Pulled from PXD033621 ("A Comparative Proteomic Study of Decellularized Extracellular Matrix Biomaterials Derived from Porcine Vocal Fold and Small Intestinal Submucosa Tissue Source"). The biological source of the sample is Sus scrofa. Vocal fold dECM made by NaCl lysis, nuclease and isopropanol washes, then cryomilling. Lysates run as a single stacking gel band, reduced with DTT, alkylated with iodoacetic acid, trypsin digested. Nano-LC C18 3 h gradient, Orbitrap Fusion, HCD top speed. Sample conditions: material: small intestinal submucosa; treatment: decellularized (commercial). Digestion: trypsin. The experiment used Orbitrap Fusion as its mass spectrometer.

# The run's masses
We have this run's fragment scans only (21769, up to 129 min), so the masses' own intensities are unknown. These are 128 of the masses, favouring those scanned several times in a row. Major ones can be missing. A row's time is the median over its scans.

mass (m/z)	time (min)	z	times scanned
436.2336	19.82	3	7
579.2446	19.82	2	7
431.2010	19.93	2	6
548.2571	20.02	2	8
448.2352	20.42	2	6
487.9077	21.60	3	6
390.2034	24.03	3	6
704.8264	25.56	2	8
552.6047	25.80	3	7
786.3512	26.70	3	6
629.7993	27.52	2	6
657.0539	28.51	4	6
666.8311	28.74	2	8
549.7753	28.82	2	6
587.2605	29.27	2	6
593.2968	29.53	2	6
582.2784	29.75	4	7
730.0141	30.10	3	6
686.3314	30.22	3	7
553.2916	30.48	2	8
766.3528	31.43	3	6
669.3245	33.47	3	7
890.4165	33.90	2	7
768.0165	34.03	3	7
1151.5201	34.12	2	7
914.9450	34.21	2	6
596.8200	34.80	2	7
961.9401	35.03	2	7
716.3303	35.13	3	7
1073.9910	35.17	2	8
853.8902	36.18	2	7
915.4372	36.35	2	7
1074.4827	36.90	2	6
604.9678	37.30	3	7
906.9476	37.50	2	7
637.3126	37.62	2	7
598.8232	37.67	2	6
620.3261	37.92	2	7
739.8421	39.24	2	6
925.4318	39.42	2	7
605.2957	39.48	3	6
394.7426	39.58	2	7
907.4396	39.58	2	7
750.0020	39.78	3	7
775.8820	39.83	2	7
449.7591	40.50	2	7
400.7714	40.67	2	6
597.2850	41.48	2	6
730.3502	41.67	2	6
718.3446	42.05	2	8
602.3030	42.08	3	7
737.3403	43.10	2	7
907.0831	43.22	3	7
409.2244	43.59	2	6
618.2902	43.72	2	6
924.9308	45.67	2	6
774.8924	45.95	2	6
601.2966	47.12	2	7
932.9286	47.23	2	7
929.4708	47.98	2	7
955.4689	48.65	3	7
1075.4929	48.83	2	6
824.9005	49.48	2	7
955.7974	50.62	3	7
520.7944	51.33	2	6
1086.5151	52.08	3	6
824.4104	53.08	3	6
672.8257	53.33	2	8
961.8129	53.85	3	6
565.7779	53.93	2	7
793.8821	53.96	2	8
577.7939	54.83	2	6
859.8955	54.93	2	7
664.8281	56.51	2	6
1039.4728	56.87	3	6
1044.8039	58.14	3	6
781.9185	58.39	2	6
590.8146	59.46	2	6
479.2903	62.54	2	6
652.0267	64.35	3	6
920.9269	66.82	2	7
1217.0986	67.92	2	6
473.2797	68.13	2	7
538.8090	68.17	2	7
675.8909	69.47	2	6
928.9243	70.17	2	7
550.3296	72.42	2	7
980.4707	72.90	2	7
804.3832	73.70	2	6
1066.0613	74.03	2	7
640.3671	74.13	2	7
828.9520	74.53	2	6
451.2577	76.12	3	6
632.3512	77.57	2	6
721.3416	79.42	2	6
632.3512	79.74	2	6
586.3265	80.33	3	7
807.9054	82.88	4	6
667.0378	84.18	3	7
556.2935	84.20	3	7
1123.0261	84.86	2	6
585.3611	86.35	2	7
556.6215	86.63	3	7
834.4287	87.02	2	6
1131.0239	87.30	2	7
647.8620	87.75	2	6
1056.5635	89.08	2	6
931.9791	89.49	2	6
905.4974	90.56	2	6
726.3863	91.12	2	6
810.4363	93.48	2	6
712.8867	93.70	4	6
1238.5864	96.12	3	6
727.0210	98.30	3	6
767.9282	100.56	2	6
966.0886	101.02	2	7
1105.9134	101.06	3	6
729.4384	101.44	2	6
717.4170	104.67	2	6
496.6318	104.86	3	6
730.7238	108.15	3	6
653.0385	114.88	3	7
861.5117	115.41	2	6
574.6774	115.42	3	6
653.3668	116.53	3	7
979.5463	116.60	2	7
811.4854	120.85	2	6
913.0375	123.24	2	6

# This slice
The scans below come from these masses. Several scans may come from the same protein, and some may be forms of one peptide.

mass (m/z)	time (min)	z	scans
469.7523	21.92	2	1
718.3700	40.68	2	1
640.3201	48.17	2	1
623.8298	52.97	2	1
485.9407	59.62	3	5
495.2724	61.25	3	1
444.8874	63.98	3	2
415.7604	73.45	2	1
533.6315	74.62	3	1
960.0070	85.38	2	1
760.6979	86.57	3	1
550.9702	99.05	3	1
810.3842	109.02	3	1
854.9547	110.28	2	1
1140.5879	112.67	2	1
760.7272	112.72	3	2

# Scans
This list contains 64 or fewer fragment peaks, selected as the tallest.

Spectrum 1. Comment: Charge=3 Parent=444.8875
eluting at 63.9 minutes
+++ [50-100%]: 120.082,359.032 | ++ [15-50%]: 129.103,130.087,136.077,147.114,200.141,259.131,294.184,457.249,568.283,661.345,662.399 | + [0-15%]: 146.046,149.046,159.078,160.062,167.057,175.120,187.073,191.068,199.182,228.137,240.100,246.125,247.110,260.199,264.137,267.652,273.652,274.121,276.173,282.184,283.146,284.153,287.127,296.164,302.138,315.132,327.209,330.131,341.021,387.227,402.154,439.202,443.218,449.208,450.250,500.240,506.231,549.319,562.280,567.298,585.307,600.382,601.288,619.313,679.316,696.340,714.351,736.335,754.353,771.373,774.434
Matched peaks:
120.08: imm F
129.10: y1-H2O+
130.09: y1-NH3+
136.08: imm Y
147.11: y1+
159.08: b2-NH3++
187.07: int. GE
276.17: y2-H2O+
294.18: y2+
302.14: int. K[+58.0055]D
315.13: int. GEQ
439.20: int. QYF
449.21: b3+
457.25: y3+
567.30: y4-H2O+
568.28: y4-NH3+
585.31: y4+
619.31: b5+
696.34: y5-H2O+
714.35: y5+
754.35: y6-NH3+
771.37: y6+
Assignment: FK[+58.0055]DLGEQYFK (likely, 70%)
From: Albumin (ALB, P08835), if the peptide is right

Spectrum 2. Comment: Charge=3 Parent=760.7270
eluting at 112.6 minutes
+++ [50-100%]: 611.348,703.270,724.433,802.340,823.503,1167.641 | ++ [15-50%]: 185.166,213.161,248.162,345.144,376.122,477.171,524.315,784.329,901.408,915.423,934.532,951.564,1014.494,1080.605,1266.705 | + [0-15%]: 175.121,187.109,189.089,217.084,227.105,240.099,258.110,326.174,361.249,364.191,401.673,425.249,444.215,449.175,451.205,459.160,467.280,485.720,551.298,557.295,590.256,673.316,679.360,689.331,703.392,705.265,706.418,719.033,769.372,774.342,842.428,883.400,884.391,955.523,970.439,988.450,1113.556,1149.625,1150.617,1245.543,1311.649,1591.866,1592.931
Matched peaks:
185.17: a2+
187.11: int. VS
189.09: int. SE-CO
213.16: b2+
217.08: int. SE
227.11: int. PE
240.10: int. EQ-H2O
248.16: y2+
258.11: int. EQ
326.17: int. PEV
345.14: int. SEQ
361.25: y3+
364.19: int. ISY
376.12: int. P[+15.9949]DM[+15.9949]
444.22: int. VSEQ
467.28: y8-H2O++
477.17: int. P[+15.9949]DM[+15.9949]T
524.32: y4+
611.35: y5+
689.33: b6+
703.27: int. P[+15.9949]DM[+15.9949]TPE
706.42: y6-H2O+
724.43: y6+
823.50: y7+
915.42: b8+
934.53: y8-NH3+
951.56: y8+
1014.49: b9+
1080.61: y9+
1113.56: b10+
1149.63: y10-H2O+
1150.62: y10-NH3+
1167.64: y10+
1266.71: y11+
1591.87: y14+
Assignment: LVP[+15.9949]DM[+15.9949]TPEVVSEQVISYLTK (toss-up, 55%); alternatively LVPDM[+15.9949]TP[+15.9949]EVVSEQVISYLTK (long shot, 15%)
Too few site-determining ions to place the modification firmly.
From: Cytosolic non-specific dipeptidase (CNDP2, F1SNL7), if the peptide is right

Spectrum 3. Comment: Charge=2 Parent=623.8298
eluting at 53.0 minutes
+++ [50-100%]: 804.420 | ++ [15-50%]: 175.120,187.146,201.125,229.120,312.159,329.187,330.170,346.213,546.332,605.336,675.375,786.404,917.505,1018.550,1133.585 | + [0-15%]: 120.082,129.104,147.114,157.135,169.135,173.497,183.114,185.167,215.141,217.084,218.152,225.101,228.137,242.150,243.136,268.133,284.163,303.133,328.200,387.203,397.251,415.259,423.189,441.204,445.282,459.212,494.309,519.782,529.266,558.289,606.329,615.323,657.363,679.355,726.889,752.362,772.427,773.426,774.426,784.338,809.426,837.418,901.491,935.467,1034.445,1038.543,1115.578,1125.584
Matched peaks:
129.10: y1-H2O+
147.11: y1+
187.15: int. TL-CO
201.13: a2+
215.14: int. TL
217.08: int. DT
218.15: y2+
228.14: int. VQ
229.12: b2+
243.14: int. LE
312.16: b3-H2O+
328.20: y3-H2O+
329.19: y3-NH3+
330.17: b3+
346.21: y3+
445.28: y4+
459.21: int. DTLE
546.33: y5+
558.29: y10-H2O++
615.32: p-NH3++
657.36: y6-H2O+
675.38: y6+
786.40: y7-H2O+
804.42: y7+
917.51: y8+
1018.55: y9+
1115.58: y10-H2O+
1133.59: y10+
Assignment: LDTLEETVQAK (near certain, 99%)
From: Coronin (A0A8D1TNK4)

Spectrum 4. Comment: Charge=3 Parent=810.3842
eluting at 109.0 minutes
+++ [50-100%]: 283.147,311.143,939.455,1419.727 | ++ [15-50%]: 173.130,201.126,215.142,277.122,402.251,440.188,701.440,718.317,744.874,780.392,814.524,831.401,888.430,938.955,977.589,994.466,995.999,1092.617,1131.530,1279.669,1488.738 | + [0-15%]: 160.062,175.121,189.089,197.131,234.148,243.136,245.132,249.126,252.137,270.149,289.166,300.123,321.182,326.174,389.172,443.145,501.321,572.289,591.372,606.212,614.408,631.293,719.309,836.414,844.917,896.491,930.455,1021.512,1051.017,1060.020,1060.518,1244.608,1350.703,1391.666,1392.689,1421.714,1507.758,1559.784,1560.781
Matched peaks:
173.13: int. LS-CO
189.09: int. TS
197.13: int. IT-H2O
201.13: int. LS
215.14: int. IT
234.15: y2+
243.14: int. EI
245.13: int. PF
249.13: int. FE-CO
277.12: int. FE
283.15: a2+
311.14: b2+
321.18: y3+
389.17: int. TSEA
440.19: b3+
718.32: y6+
744.87: y12++
780.39: y13++
831.40: y7+
844.92: y14++
888.43: y15++
938.96: y16++
939.46: y16++ iso1
994.47: y8+
1051.02: y18-H2O++
1060.02: y18++
1060.52: y18++ iso1
1131.53: y9+
1244.61: y10+
1488.74: y12+
1559.78: y13+
1560.78: y13+ iso1
Assignment: YFEITSEAPFLHYLSM[+31.9898]FSSK (very likely, 90%)
From: Coronin (A0A8D1TNK4)

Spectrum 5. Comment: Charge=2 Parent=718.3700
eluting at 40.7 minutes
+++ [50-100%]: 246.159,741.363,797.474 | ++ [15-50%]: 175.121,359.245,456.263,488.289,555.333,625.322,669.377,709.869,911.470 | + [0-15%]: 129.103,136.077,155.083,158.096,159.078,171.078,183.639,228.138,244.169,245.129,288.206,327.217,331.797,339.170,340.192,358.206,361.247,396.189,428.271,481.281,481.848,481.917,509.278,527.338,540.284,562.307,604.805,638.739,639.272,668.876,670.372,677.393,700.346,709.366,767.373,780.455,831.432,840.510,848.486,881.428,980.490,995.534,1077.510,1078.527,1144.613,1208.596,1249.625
Matched peaks:
158.10: y1-NH3+
175.12: y1+
246.16: y2+
327.22: b3+
359.25: y3+
456.26: b4+
488.29: y4+
527.34: a5+
555.33: b5+
669.38: b6+
709.37: p-H2O++
709.87: p-NH3++
767.37: y6+
780.46: b7-NH3+
797.47: b7+
881.43: y7+
980.49: y8+
1077.51: b9+
Assignment: RGLEVNKC[+47.9847]EIAR (very likely, 90%)
From: Coronin (A0A8D1TNK4)

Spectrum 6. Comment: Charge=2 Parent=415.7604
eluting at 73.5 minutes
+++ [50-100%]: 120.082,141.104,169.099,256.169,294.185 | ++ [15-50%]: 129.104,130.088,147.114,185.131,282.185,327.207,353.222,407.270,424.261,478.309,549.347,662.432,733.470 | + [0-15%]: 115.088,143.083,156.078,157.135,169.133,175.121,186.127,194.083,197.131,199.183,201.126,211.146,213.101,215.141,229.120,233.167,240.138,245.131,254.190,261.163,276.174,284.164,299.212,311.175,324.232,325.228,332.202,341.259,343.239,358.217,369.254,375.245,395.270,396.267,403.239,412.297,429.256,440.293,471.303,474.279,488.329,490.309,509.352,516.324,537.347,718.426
Matched peaks:
115.09: int. AA-CO
120.08: imm F
129.10: y1-H2O+
130.09: y1-NH3+
141.10: a2+
143.08: int. AA
147.11: y1+
157.14: int. AL-CO
169.10: b2+
185.13: int. AL
233.17: int. LF-CO
254.19: a3+
256.17: int. ALA
261.16: int. LF
276.17: y2-H2O+
282.19: b3+
294.19: y2+
325.23: a4+
327.21: int. ALAA
332.20: int. ALF
353.22: b4+
369.25: int. LAAL
396.27: a5+
403.24: int. AALF
407.27: y3+
424.26: b5+
478.31: y4+
509.35: a6+
537.35: b6+
549.35: y5+
662.43: y6+
733.47: y7+
Assignment: PALAALFK (near certain, 99%)
From: Cytosolic non-specific dipeptidase (CNDP2, F1SNL7)

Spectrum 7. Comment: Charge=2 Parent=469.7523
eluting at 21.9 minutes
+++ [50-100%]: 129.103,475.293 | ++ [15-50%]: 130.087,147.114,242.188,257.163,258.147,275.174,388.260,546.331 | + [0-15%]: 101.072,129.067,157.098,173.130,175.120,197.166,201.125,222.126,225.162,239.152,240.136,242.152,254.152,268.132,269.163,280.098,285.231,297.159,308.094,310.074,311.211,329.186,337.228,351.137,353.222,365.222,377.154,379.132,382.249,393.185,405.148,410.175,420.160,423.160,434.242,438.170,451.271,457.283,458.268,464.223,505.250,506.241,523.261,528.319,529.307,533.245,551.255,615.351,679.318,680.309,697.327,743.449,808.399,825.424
Matched peaks:
101.07: imm Q
129.10: y1-H2O+
130.09: y1-NH3+
147.11: y1+
173.13: int. SI-CO
201.13: int. SI
225.16: b2-NH3+
242.15: int. IQ
242.19: b2+
257.16: y2-H2O+
258.15: y2-NH3+
275.17: y2+
280.10: int. KC[+47.9847]
310.07: int. C[+47.9847]AS
329.19: int. SIQ
351.14: int. KC[+47.9847]A
388.26: y3+
393.19: b3+
423.16: int. C[+47.9847]ASI
438.17: int. KC[+47.9847]AS
457.28: y4-H2O+
458.27: y4-NH3+
464.22: b4+
475.29: y4+
523.26: a5+
528.32: y5-H2O+
529.31: y5-NH3+
533.25: b5-H2O+
546.33: y5+
551.26: b5+
679.32: y6-H2O+
697.33: y6+
808.40: y7-NH3+
825.42: y7+
Assignment: LKC[+47.9847]ASIQK (likely, 65%); alternatively LKC[+47.9847]ASLQK (long shot, 25%)
The sequence fits with Ile and with Leu.
From: Albumin (ALB, P08835)

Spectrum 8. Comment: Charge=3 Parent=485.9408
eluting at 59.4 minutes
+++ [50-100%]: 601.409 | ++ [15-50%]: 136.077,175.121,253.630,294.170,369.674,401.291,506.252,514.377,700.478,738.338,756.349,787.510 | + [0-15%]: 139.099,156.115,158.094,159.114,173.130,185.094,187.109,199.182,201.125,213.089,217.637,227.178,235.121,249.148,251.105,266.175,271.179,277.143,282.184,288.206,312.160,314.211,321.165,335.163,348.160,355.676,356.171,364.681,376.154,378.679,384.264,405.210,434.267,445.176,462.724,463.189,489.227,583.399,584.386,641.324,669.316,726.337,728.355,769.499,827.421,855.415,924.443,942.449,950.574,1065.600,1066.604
Matched peaks:
136.08: imm Y
158.09: y1-NH3+
173.13: int. SL-CO
175.12: y1+
185.09: int. PD-CO
187.11: b3-H2O++
199.18: int. LL-CO
201.13: int. SL
213.09: int. PD
227.18: int. LL
235.12: int. HP
251.11: int. YS
253.63: b4++
266.18: a2+
271.18: y2-NH3+
277.14: b2-NH3+
288.21: y2+
294.17: b2+
314.21: int. SLL
335.16: b5++
369.67: b6-H2O++
376.15: int. PDY
378.68: b6++
384.26: y3-NH3+
401.29: y3+
462.72: b8-H2O++
463.19: int. PDYS
489.23: b4-NH3+
506.25: b4+
514.38: y4+
583.40: y5-H2O+
584.39: y5-NH3+
601.41: y5+
641.32: a5+
669.32: b5+
700.48: y6+
728.36: a6+
738.34: b6-H2O+
756.35: b6+
769.50: y7-H2O+
787.51: y7+
827.42: a7+
855.42: b7+
924.44: b8-H2O+
942.45: b8+
950.57: y8+
1065.60: y9+
1066.60: y9+ iso1
Assignment: RHPDYSVSLLLR (near certain, 99%)
From: Albumin (ALB, P08835)

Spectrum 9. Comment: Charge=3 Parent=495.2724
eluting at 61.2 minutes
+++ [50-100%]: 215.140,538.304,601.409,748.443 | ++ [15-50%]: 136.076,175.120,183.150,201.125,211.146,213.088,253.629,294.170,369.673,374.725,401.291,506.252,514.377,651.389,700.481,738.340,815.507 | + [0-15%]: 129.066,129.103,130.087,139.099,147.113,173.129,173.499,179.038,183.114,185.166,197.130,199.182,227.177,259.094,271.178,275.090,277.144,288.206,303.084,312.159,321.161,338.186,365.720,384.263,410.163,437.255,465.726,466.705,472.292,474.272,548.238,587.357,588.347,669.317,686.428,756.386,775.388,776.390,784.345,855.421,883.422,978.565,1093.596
Relative to scan 8, the neutral mass is about 27.99 Da heavier. The peaks in common include scan 8's b4++, b5+, y1+, y2+, y3+, y4+, y5+ and y6+. Moved by the same mass: scan 8's b6+ to 784.35, b7+ to 883.42, y7+ to 815.51, y8+ to 978.57, y9+ to 1093.60.
Matched peaks:
136.08: imm Y
175.12: y1+
253.63: b4++
271.18: y2-NH3+
277.14: b2-NH3+
288.21: y2+
294.17: b2+
384.26: y3-NH3+
401.29: y3+
506.25: b4+
514.38: y4+
538.30: y9-H2O++
601.41: y5+
669.32: b5+
700.48: y6+
784.35: b6+
815.51: y7+
855.42: a7+
883.42: b7+
978.57: y8+
1093.60: y9+
Assignment: RHPDYS[+27.9949]VSLLLR (very likely, 90%)
From: Albumin (ALB, P08835)

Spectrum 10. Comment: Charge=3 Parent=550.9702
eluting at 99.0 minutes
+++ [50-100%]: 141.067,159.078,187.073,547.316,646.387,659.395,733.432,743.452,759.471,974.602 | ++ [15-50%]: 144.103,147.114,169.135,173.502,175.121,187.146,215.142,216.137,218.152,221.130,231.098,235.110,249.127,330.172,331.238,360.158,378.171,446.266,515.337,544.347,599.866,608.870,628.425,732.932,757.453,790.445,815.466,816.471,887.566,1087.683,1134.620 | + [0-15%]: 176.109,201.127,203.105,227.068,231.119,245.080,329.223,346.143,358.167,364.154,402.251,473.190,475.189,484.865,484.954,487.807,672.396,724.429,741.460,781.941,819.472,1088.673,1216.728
Matched peaks:
147.11: y1+
159.08: a2+
187.07: b2+
201.13: y2-NH3+
216.14: int. SK
218.15: y2+
221.13: int. FT-CO
249.13: int. FT
329.22: int. ISK
330.17: int. EIS
331.24: y3+
346.14: int. DFT-H2O
360.16: int. FTE-H2O
364.15: int. DFT
378.17: int. FTE
446.27: y4+
487.81: y9++
544.35: y10++
547.32: y5+
599.87: y11-H2O++
608.87: y11++
646.39: y6+
659.40: y12++
732.93: y13++
733.43: y13++ iso1
741.46: y7-H2O+
759.47: y7+
790.45: y14++
887.57: y8+
974.60: y9+
1087.68: y10+
1216.73: y11+
Assignment: ADFTEISKIVTDLAK (near certain, 99%)
From: Albumin (ALB, P08835)

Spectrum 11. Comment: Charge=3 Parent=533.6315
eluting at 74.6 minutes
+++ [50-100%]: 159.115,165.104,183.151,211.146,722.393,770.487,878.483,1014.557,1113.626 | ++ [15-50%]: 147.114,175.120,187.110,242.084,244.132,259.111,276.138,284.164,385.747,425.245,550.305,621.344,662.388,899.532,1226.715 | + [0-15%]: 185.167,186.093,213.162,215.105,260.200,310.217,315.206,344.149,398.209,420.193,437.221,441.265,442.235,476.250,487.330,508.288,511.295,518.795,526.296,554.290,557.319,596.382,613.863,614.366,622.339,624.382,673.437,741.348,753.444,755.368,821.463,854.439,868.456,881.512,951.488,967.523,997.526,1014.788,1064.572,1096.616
Matched peaks:
147.11: y1+
259.11: b2-NH3+
260.20: y2+
276.14: b2+
310.22: int. PLV
344.15: int. VDE
385.75: y6++
398.21: int. PK[+58.0055]N
425.25: int. PLVD
441.27: y7-H2O++
487.33: y4+
511.30: int. PK[+58.0055]NL
554.29: int. PLVDE
557.32: y9++
613.86: y10++
614.37: y10++ iso1
624.38: int. PK[+58.0055]NLI
662.39: y11++
673.44: y5+
770.49: y6+
899.53: y7+
997.53: y8-NH3+
1014.56: y8+
1113.63: y9+
1226.72: y10+
Assignment: FQPLVDEPK[+58.0055]NLIK (likely, 75%)
From: Albumin (ALB, P08835), if the peptide is right

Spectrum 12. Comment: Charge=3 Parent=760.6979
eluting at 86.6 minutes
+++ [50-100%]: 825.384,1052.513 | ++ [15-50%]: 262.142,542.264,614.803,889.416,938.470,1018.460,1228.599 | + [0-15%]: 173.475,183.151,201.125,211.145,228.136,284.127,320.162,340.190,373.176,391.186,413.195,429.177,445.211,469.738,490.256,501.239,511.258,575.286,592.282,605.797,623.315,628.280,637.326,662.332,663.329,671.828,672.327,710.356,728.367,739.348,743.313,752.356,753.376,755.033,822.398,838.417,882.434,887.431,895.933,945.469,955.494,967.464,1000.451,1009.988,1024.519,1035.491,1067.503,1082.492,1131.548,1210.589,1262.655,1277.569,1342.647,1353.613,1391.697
Matched peaks:
183.15: int. LP-CO
211.15: int. LP
228.14: int. LN
262.14: y2+
284.13: int. PAD
320.16: b5++
340.19: int. ELP
373.18: y3-H2O+
391.19: y3+
413.20: b7++
429.18: b3+
445.21: y7++
469.74: b8++
490.26: y4+
511.26: int. PADLN
542.26: b4+
575.29: b10++
592.28: int. PLEHD
605.80: y10-H2O++
614.80: y10++
623.32: b11-NH3++
637.33: y5+
671.83: y11++
672.33: y11++ iso1
710.36: b6+
728.37: y12++
739.35: int. PLEHDF
752.36: y6+
755.03: p-NH3+++
822.40: b14++
825.38: b7+
889.42: y7+
895.93: b15++
938.47: b8+
945.47: b16++
1000.45: y8-H2O+
1009.99: b17++
1018.46: y8+
1024.52: a9+
1035.49: b9-NH3+
1052.51: b9+
1067.50: b18++
1131.55: y9+
1210.59: y10-H2O+
1228.60: y10+
1262.66: b11+
1342.65: y11+
1391.70: b12+
Assignment: [+27.9949]-RDELPADLNPLEHDFVEDK (toss-up, 50%)
From: Albumin (ALB, P08835), if the peptide is right

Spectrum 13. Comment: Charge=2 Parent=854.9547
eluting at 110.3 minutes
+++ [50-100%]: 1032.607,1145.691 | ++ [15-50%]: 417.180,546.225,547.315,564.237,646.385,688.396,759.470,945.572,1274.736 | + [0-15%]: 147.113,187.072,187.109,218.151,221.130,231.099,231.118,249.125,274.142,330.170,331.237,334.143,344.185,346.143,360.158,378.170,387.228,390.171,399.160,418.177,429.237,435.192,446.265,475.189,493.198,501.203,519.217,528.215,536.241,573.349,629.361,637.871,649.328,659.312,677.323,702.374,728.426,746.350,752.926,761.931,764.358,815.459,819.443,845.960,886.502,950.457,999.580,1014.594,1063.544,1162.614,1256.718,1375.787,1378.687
Against scan 10, this peptide measures about 58.01 Da heavier. The peaks in common include that scan's b2+, y1+, y2+, y3+, y4+, y5+, y6+ and y7+. Shifted by that mass, divided by the ion's charge: scan 10's y8+ to 945.57, y9+ to 1032.61, y10+ to 1145.69, y10++ to 573.35, y11+ to 1274.74.
Matched peaks:
147.11: y1+
187.07: b2+
218.15: y2+
221.13: int. FT-CO
231.10: int. TE
231.12: int. FT-H2O
249.13: int. FT
274.14: int. SK[+58.0055]
330.17: int. EIS
331.24: y3+
334.14: b3+
344.19: int. TEI
360.16: int. FTE-H2O
378.17: int. FTE
387.23: int. ISK[+58.0055]
417.18: b4-H2O+
429.24: y4-NH3+
435.19: b4+
446.27: y4+
493.20: int. DFTE
536.24: a5+
546.23: b5-H2O+
547.32: y5+
564.24: b5+
573.35: y10++
629.36: y6-NH3+
637.87: y11++
646.39: y6+
649.33: a6+
659.31: b6-H2O+
677.32: b6+
688.40: y12++
746.35: b7-H2O+
752.93: y13-H2O++
759.47: y7+
761.93: y13++
764.36: b7+
819.44: y14++
845.96: p-H2O++
945.57: y8+
950.46: b8+
1014.59: y9-H2O+
1032.61: y9+
1063.54: b9+
1145.69: y10+
1162.61: b10+
1256.72: y11-H2O+
1274.74: y11+
1375.79: y12+
1378.69: b12+
Assignment: ADFTEISK[+58.0055]IVTDLAK (likely, 75%)
From: Albumin (ALB, P08835), if the peptide is right

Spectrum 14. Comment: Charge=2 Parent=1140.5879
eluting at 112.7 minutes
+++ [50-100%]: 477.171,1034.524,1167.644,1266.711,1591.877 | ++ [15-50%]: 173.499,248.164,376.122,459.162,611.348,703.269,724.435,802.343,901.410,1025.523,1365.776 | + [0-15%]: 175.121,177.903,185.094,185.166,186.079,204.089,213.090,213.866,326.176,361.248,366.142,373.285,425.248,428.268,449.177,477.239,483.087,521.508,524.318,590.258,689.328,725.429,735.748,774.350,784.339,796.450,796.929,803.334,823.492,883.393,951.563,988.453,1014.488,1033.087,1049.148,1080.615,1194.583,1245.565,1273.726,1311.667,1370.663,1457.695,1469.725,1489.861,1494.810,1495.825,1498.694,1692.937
Matched peaks:
185.09: int. PD-CO
185.17: a2+
213.09: int. PD
248.16: y2+
326.18: int. PEV
361.25: y3+
376.12: int. PDM[+31.9898]
425.25: b4+
477.17: int. PDM[+31.9898]T
524.32: y4+
611.35: y5+
689.33: b6+
703.27: int. PDM[+31.9898]TPE
724.44: y6+
796.45: y14++
823.49: y7+
951.56: y8+
1014.49: b9+
1025.52: y18-H2O++
1034.52: y18++
1080.62: y9+
1167.64: y10+
1266.71: y11+
1365.78: y12+
1457.70: b13+
1494.81: y13+
1495.83: y13+ iso1
1591.88: y14+
1692.94: y15+
Assignment: LVPDM[+31.9898]TPEVVSEQVISYLTK (very likely, 90%)
From: Cytosolic non-specific dipeptidase (CNDP2, F1SNL7)

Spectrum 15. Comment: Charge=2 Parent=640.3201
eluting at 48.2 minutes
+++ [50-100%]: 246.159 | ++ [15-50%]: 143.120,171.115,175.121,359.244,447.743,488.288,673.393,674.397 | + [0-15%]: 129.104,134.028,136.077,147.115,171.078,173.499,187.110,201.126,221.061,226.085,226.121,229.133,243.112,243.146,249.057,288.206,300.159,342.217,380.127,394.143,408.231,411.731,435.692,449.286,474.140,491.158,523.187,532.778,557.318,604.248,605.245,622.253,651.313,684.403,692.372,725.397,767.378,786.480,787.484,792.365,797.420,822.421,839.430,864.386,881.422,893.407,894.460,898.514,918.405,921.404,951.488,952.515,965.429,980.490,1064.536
Relative to scan 5, the neutral mass is about 156.10 Da lighter. The peaks in common include that scan's y1+, y2+, y3+, y4+, y6+, y7+ and y8+. Moved by the same mass: that scan's b3+ to 171.12 (b2+ here), b4+ to 300.16 (b3+ here), b9+ to 921.40 (b8+ here).
Matched peaks:
143.12: a2+
171.12: b2+
175.12: y1+
229.13: y2-NH3+
243.15: int. NK
246.16: y2+
300.16: b3+
342.22: y3-NH3+
359.24: y3+
394.14: int. NKC[+47.9847]
488.29: y4+
523.19: int. NKC[+47.9847]E
622.25: y5-NH3+
767.38: y6+
792.37: b7+
881.42: y7+
893.41: a8+
921.40: b8+
980.49: y8+
Assignment: GLEVNKC[+47.9847]EIAR (very likely, 90%)
From: Coronin (A0A8D1TNK4)

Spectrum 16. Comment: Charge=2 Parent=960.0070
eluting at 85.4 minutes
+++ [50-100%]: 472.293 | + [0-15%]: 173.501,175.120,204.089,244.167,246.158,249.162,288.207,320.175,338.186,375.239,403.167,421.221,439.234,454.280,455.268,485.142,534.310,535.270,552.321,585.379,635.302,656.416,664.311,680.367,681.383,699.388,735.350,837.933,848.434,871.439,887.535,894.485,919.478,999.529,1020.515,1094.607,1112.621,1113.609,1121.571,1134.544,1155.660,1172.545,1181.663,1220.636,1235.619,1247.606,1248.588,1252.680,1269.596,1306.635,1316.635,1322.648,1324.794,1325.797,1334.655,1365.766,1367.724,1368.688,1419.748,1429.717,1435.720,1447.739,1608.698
Matched peaks:
175.12: y1+
288.21: y2+
320.18: b3-H2O+
338.19: b3+
375.24: y3+
421.22: b4-H2O+
439.23: b4+
454.28: y4-H2O+
455.27: y4-NH3+
472.29: y4+
534.31: b5-H2O+
552.32: b5+
585.38: y5+
656.42: y6+
681.38: b6-H2O+
699.39: b6+
871.44: b8+
999.53: b9+
1094.61: b10-H2O+
1112.62: b10+
1220.64: y11+
1316.64: b12-H2O+
1334.66: b12+
1367.72: y12+
1419.75: a13+
1429.72: b13-H2O+
1447.74: b13+
Assignment: SIHTLFGDKLC[+47.9847]AIPSLR (very likely, 90%)
From: Albumin (ALB, P08835)

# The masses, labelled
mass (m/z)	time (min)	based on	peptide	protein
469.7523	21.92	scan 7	LKC[+47.9847]ASIQK (I or L uncertain)	ALB
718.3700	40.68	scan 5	RGLEVNKC[+47.9847]EIAR	Coronin (A0A8D1TNK4)
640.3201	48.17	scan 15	GLEVNKC[+47.9847]EIAR	Coronin (A0A8D1TNK4)
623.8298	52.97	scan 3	LDTLEETVQAK	Coronin (A0A8D1TNK4)
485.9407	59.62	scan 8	RHPDYSVSLLLR	ALB
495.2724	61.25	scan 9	RHPDYS[+27.9949]VSLLLR	ALB
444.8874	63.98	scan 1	FK[+58.0055]DLGEQYFK (uncertain)	ALB, if the peptide is right
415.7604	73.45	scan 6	PALAALFK	CNDP2
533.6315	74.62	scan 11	FQPLVDEPK[+58.0055]NLIK (uncertain)	ALB, if the peptide is right
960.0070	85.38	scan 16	SIHTLFGDKLC[+47.9847]AIPSLR	ALB
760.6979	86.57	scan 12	[+27.9949]-RDELPADLNPLEHDFVEDK (only a guess)	ALB, if the peptide is right
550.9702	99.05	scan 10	ADFTEISKIVTDLAK	ALB
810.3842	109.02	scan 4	YFEITSEAPFLHYLSM[+31.9898]FSSK	Coronin (A0A8D1TNK4)
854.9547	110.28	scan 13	ADFTEISK[+58.0055]IVTDLAK (uncertain)	ALB, if the peptide is right
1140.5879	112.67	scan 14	LVPDM[+31.9898]TPEVVSEQVISYLTK	CNDP2
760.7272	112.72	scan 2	LVP[+15.9949]DM[+15.9949]TPEVVSEQVISYLTK (uncertain)	CNDP2, if the peptide is right

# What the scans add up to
- Scans 3, 4, 5 and 15: 4 peptides of Coronin (A0A8D1TNK4). These scans cover residues 327-346, 358-369 and 484-494 of its 494 residues.
- Scans 6 and 14: 2 peptides of Cytosolic non-specific dipeptidase (CNDP2, F1SNL7). These scans cover residues 2-9 and 344-363 of its 475 residues. Scan 2 may belong here too.
- Scans 7, 8, 9, 10 and 16: 4 peptides of Albumin (ALB, P08835). These scans cover residues 89-105, 221-228, 249-263 and 360-371 of its 607 residues. Scans 1, 11, 12 and 13 may belong here too.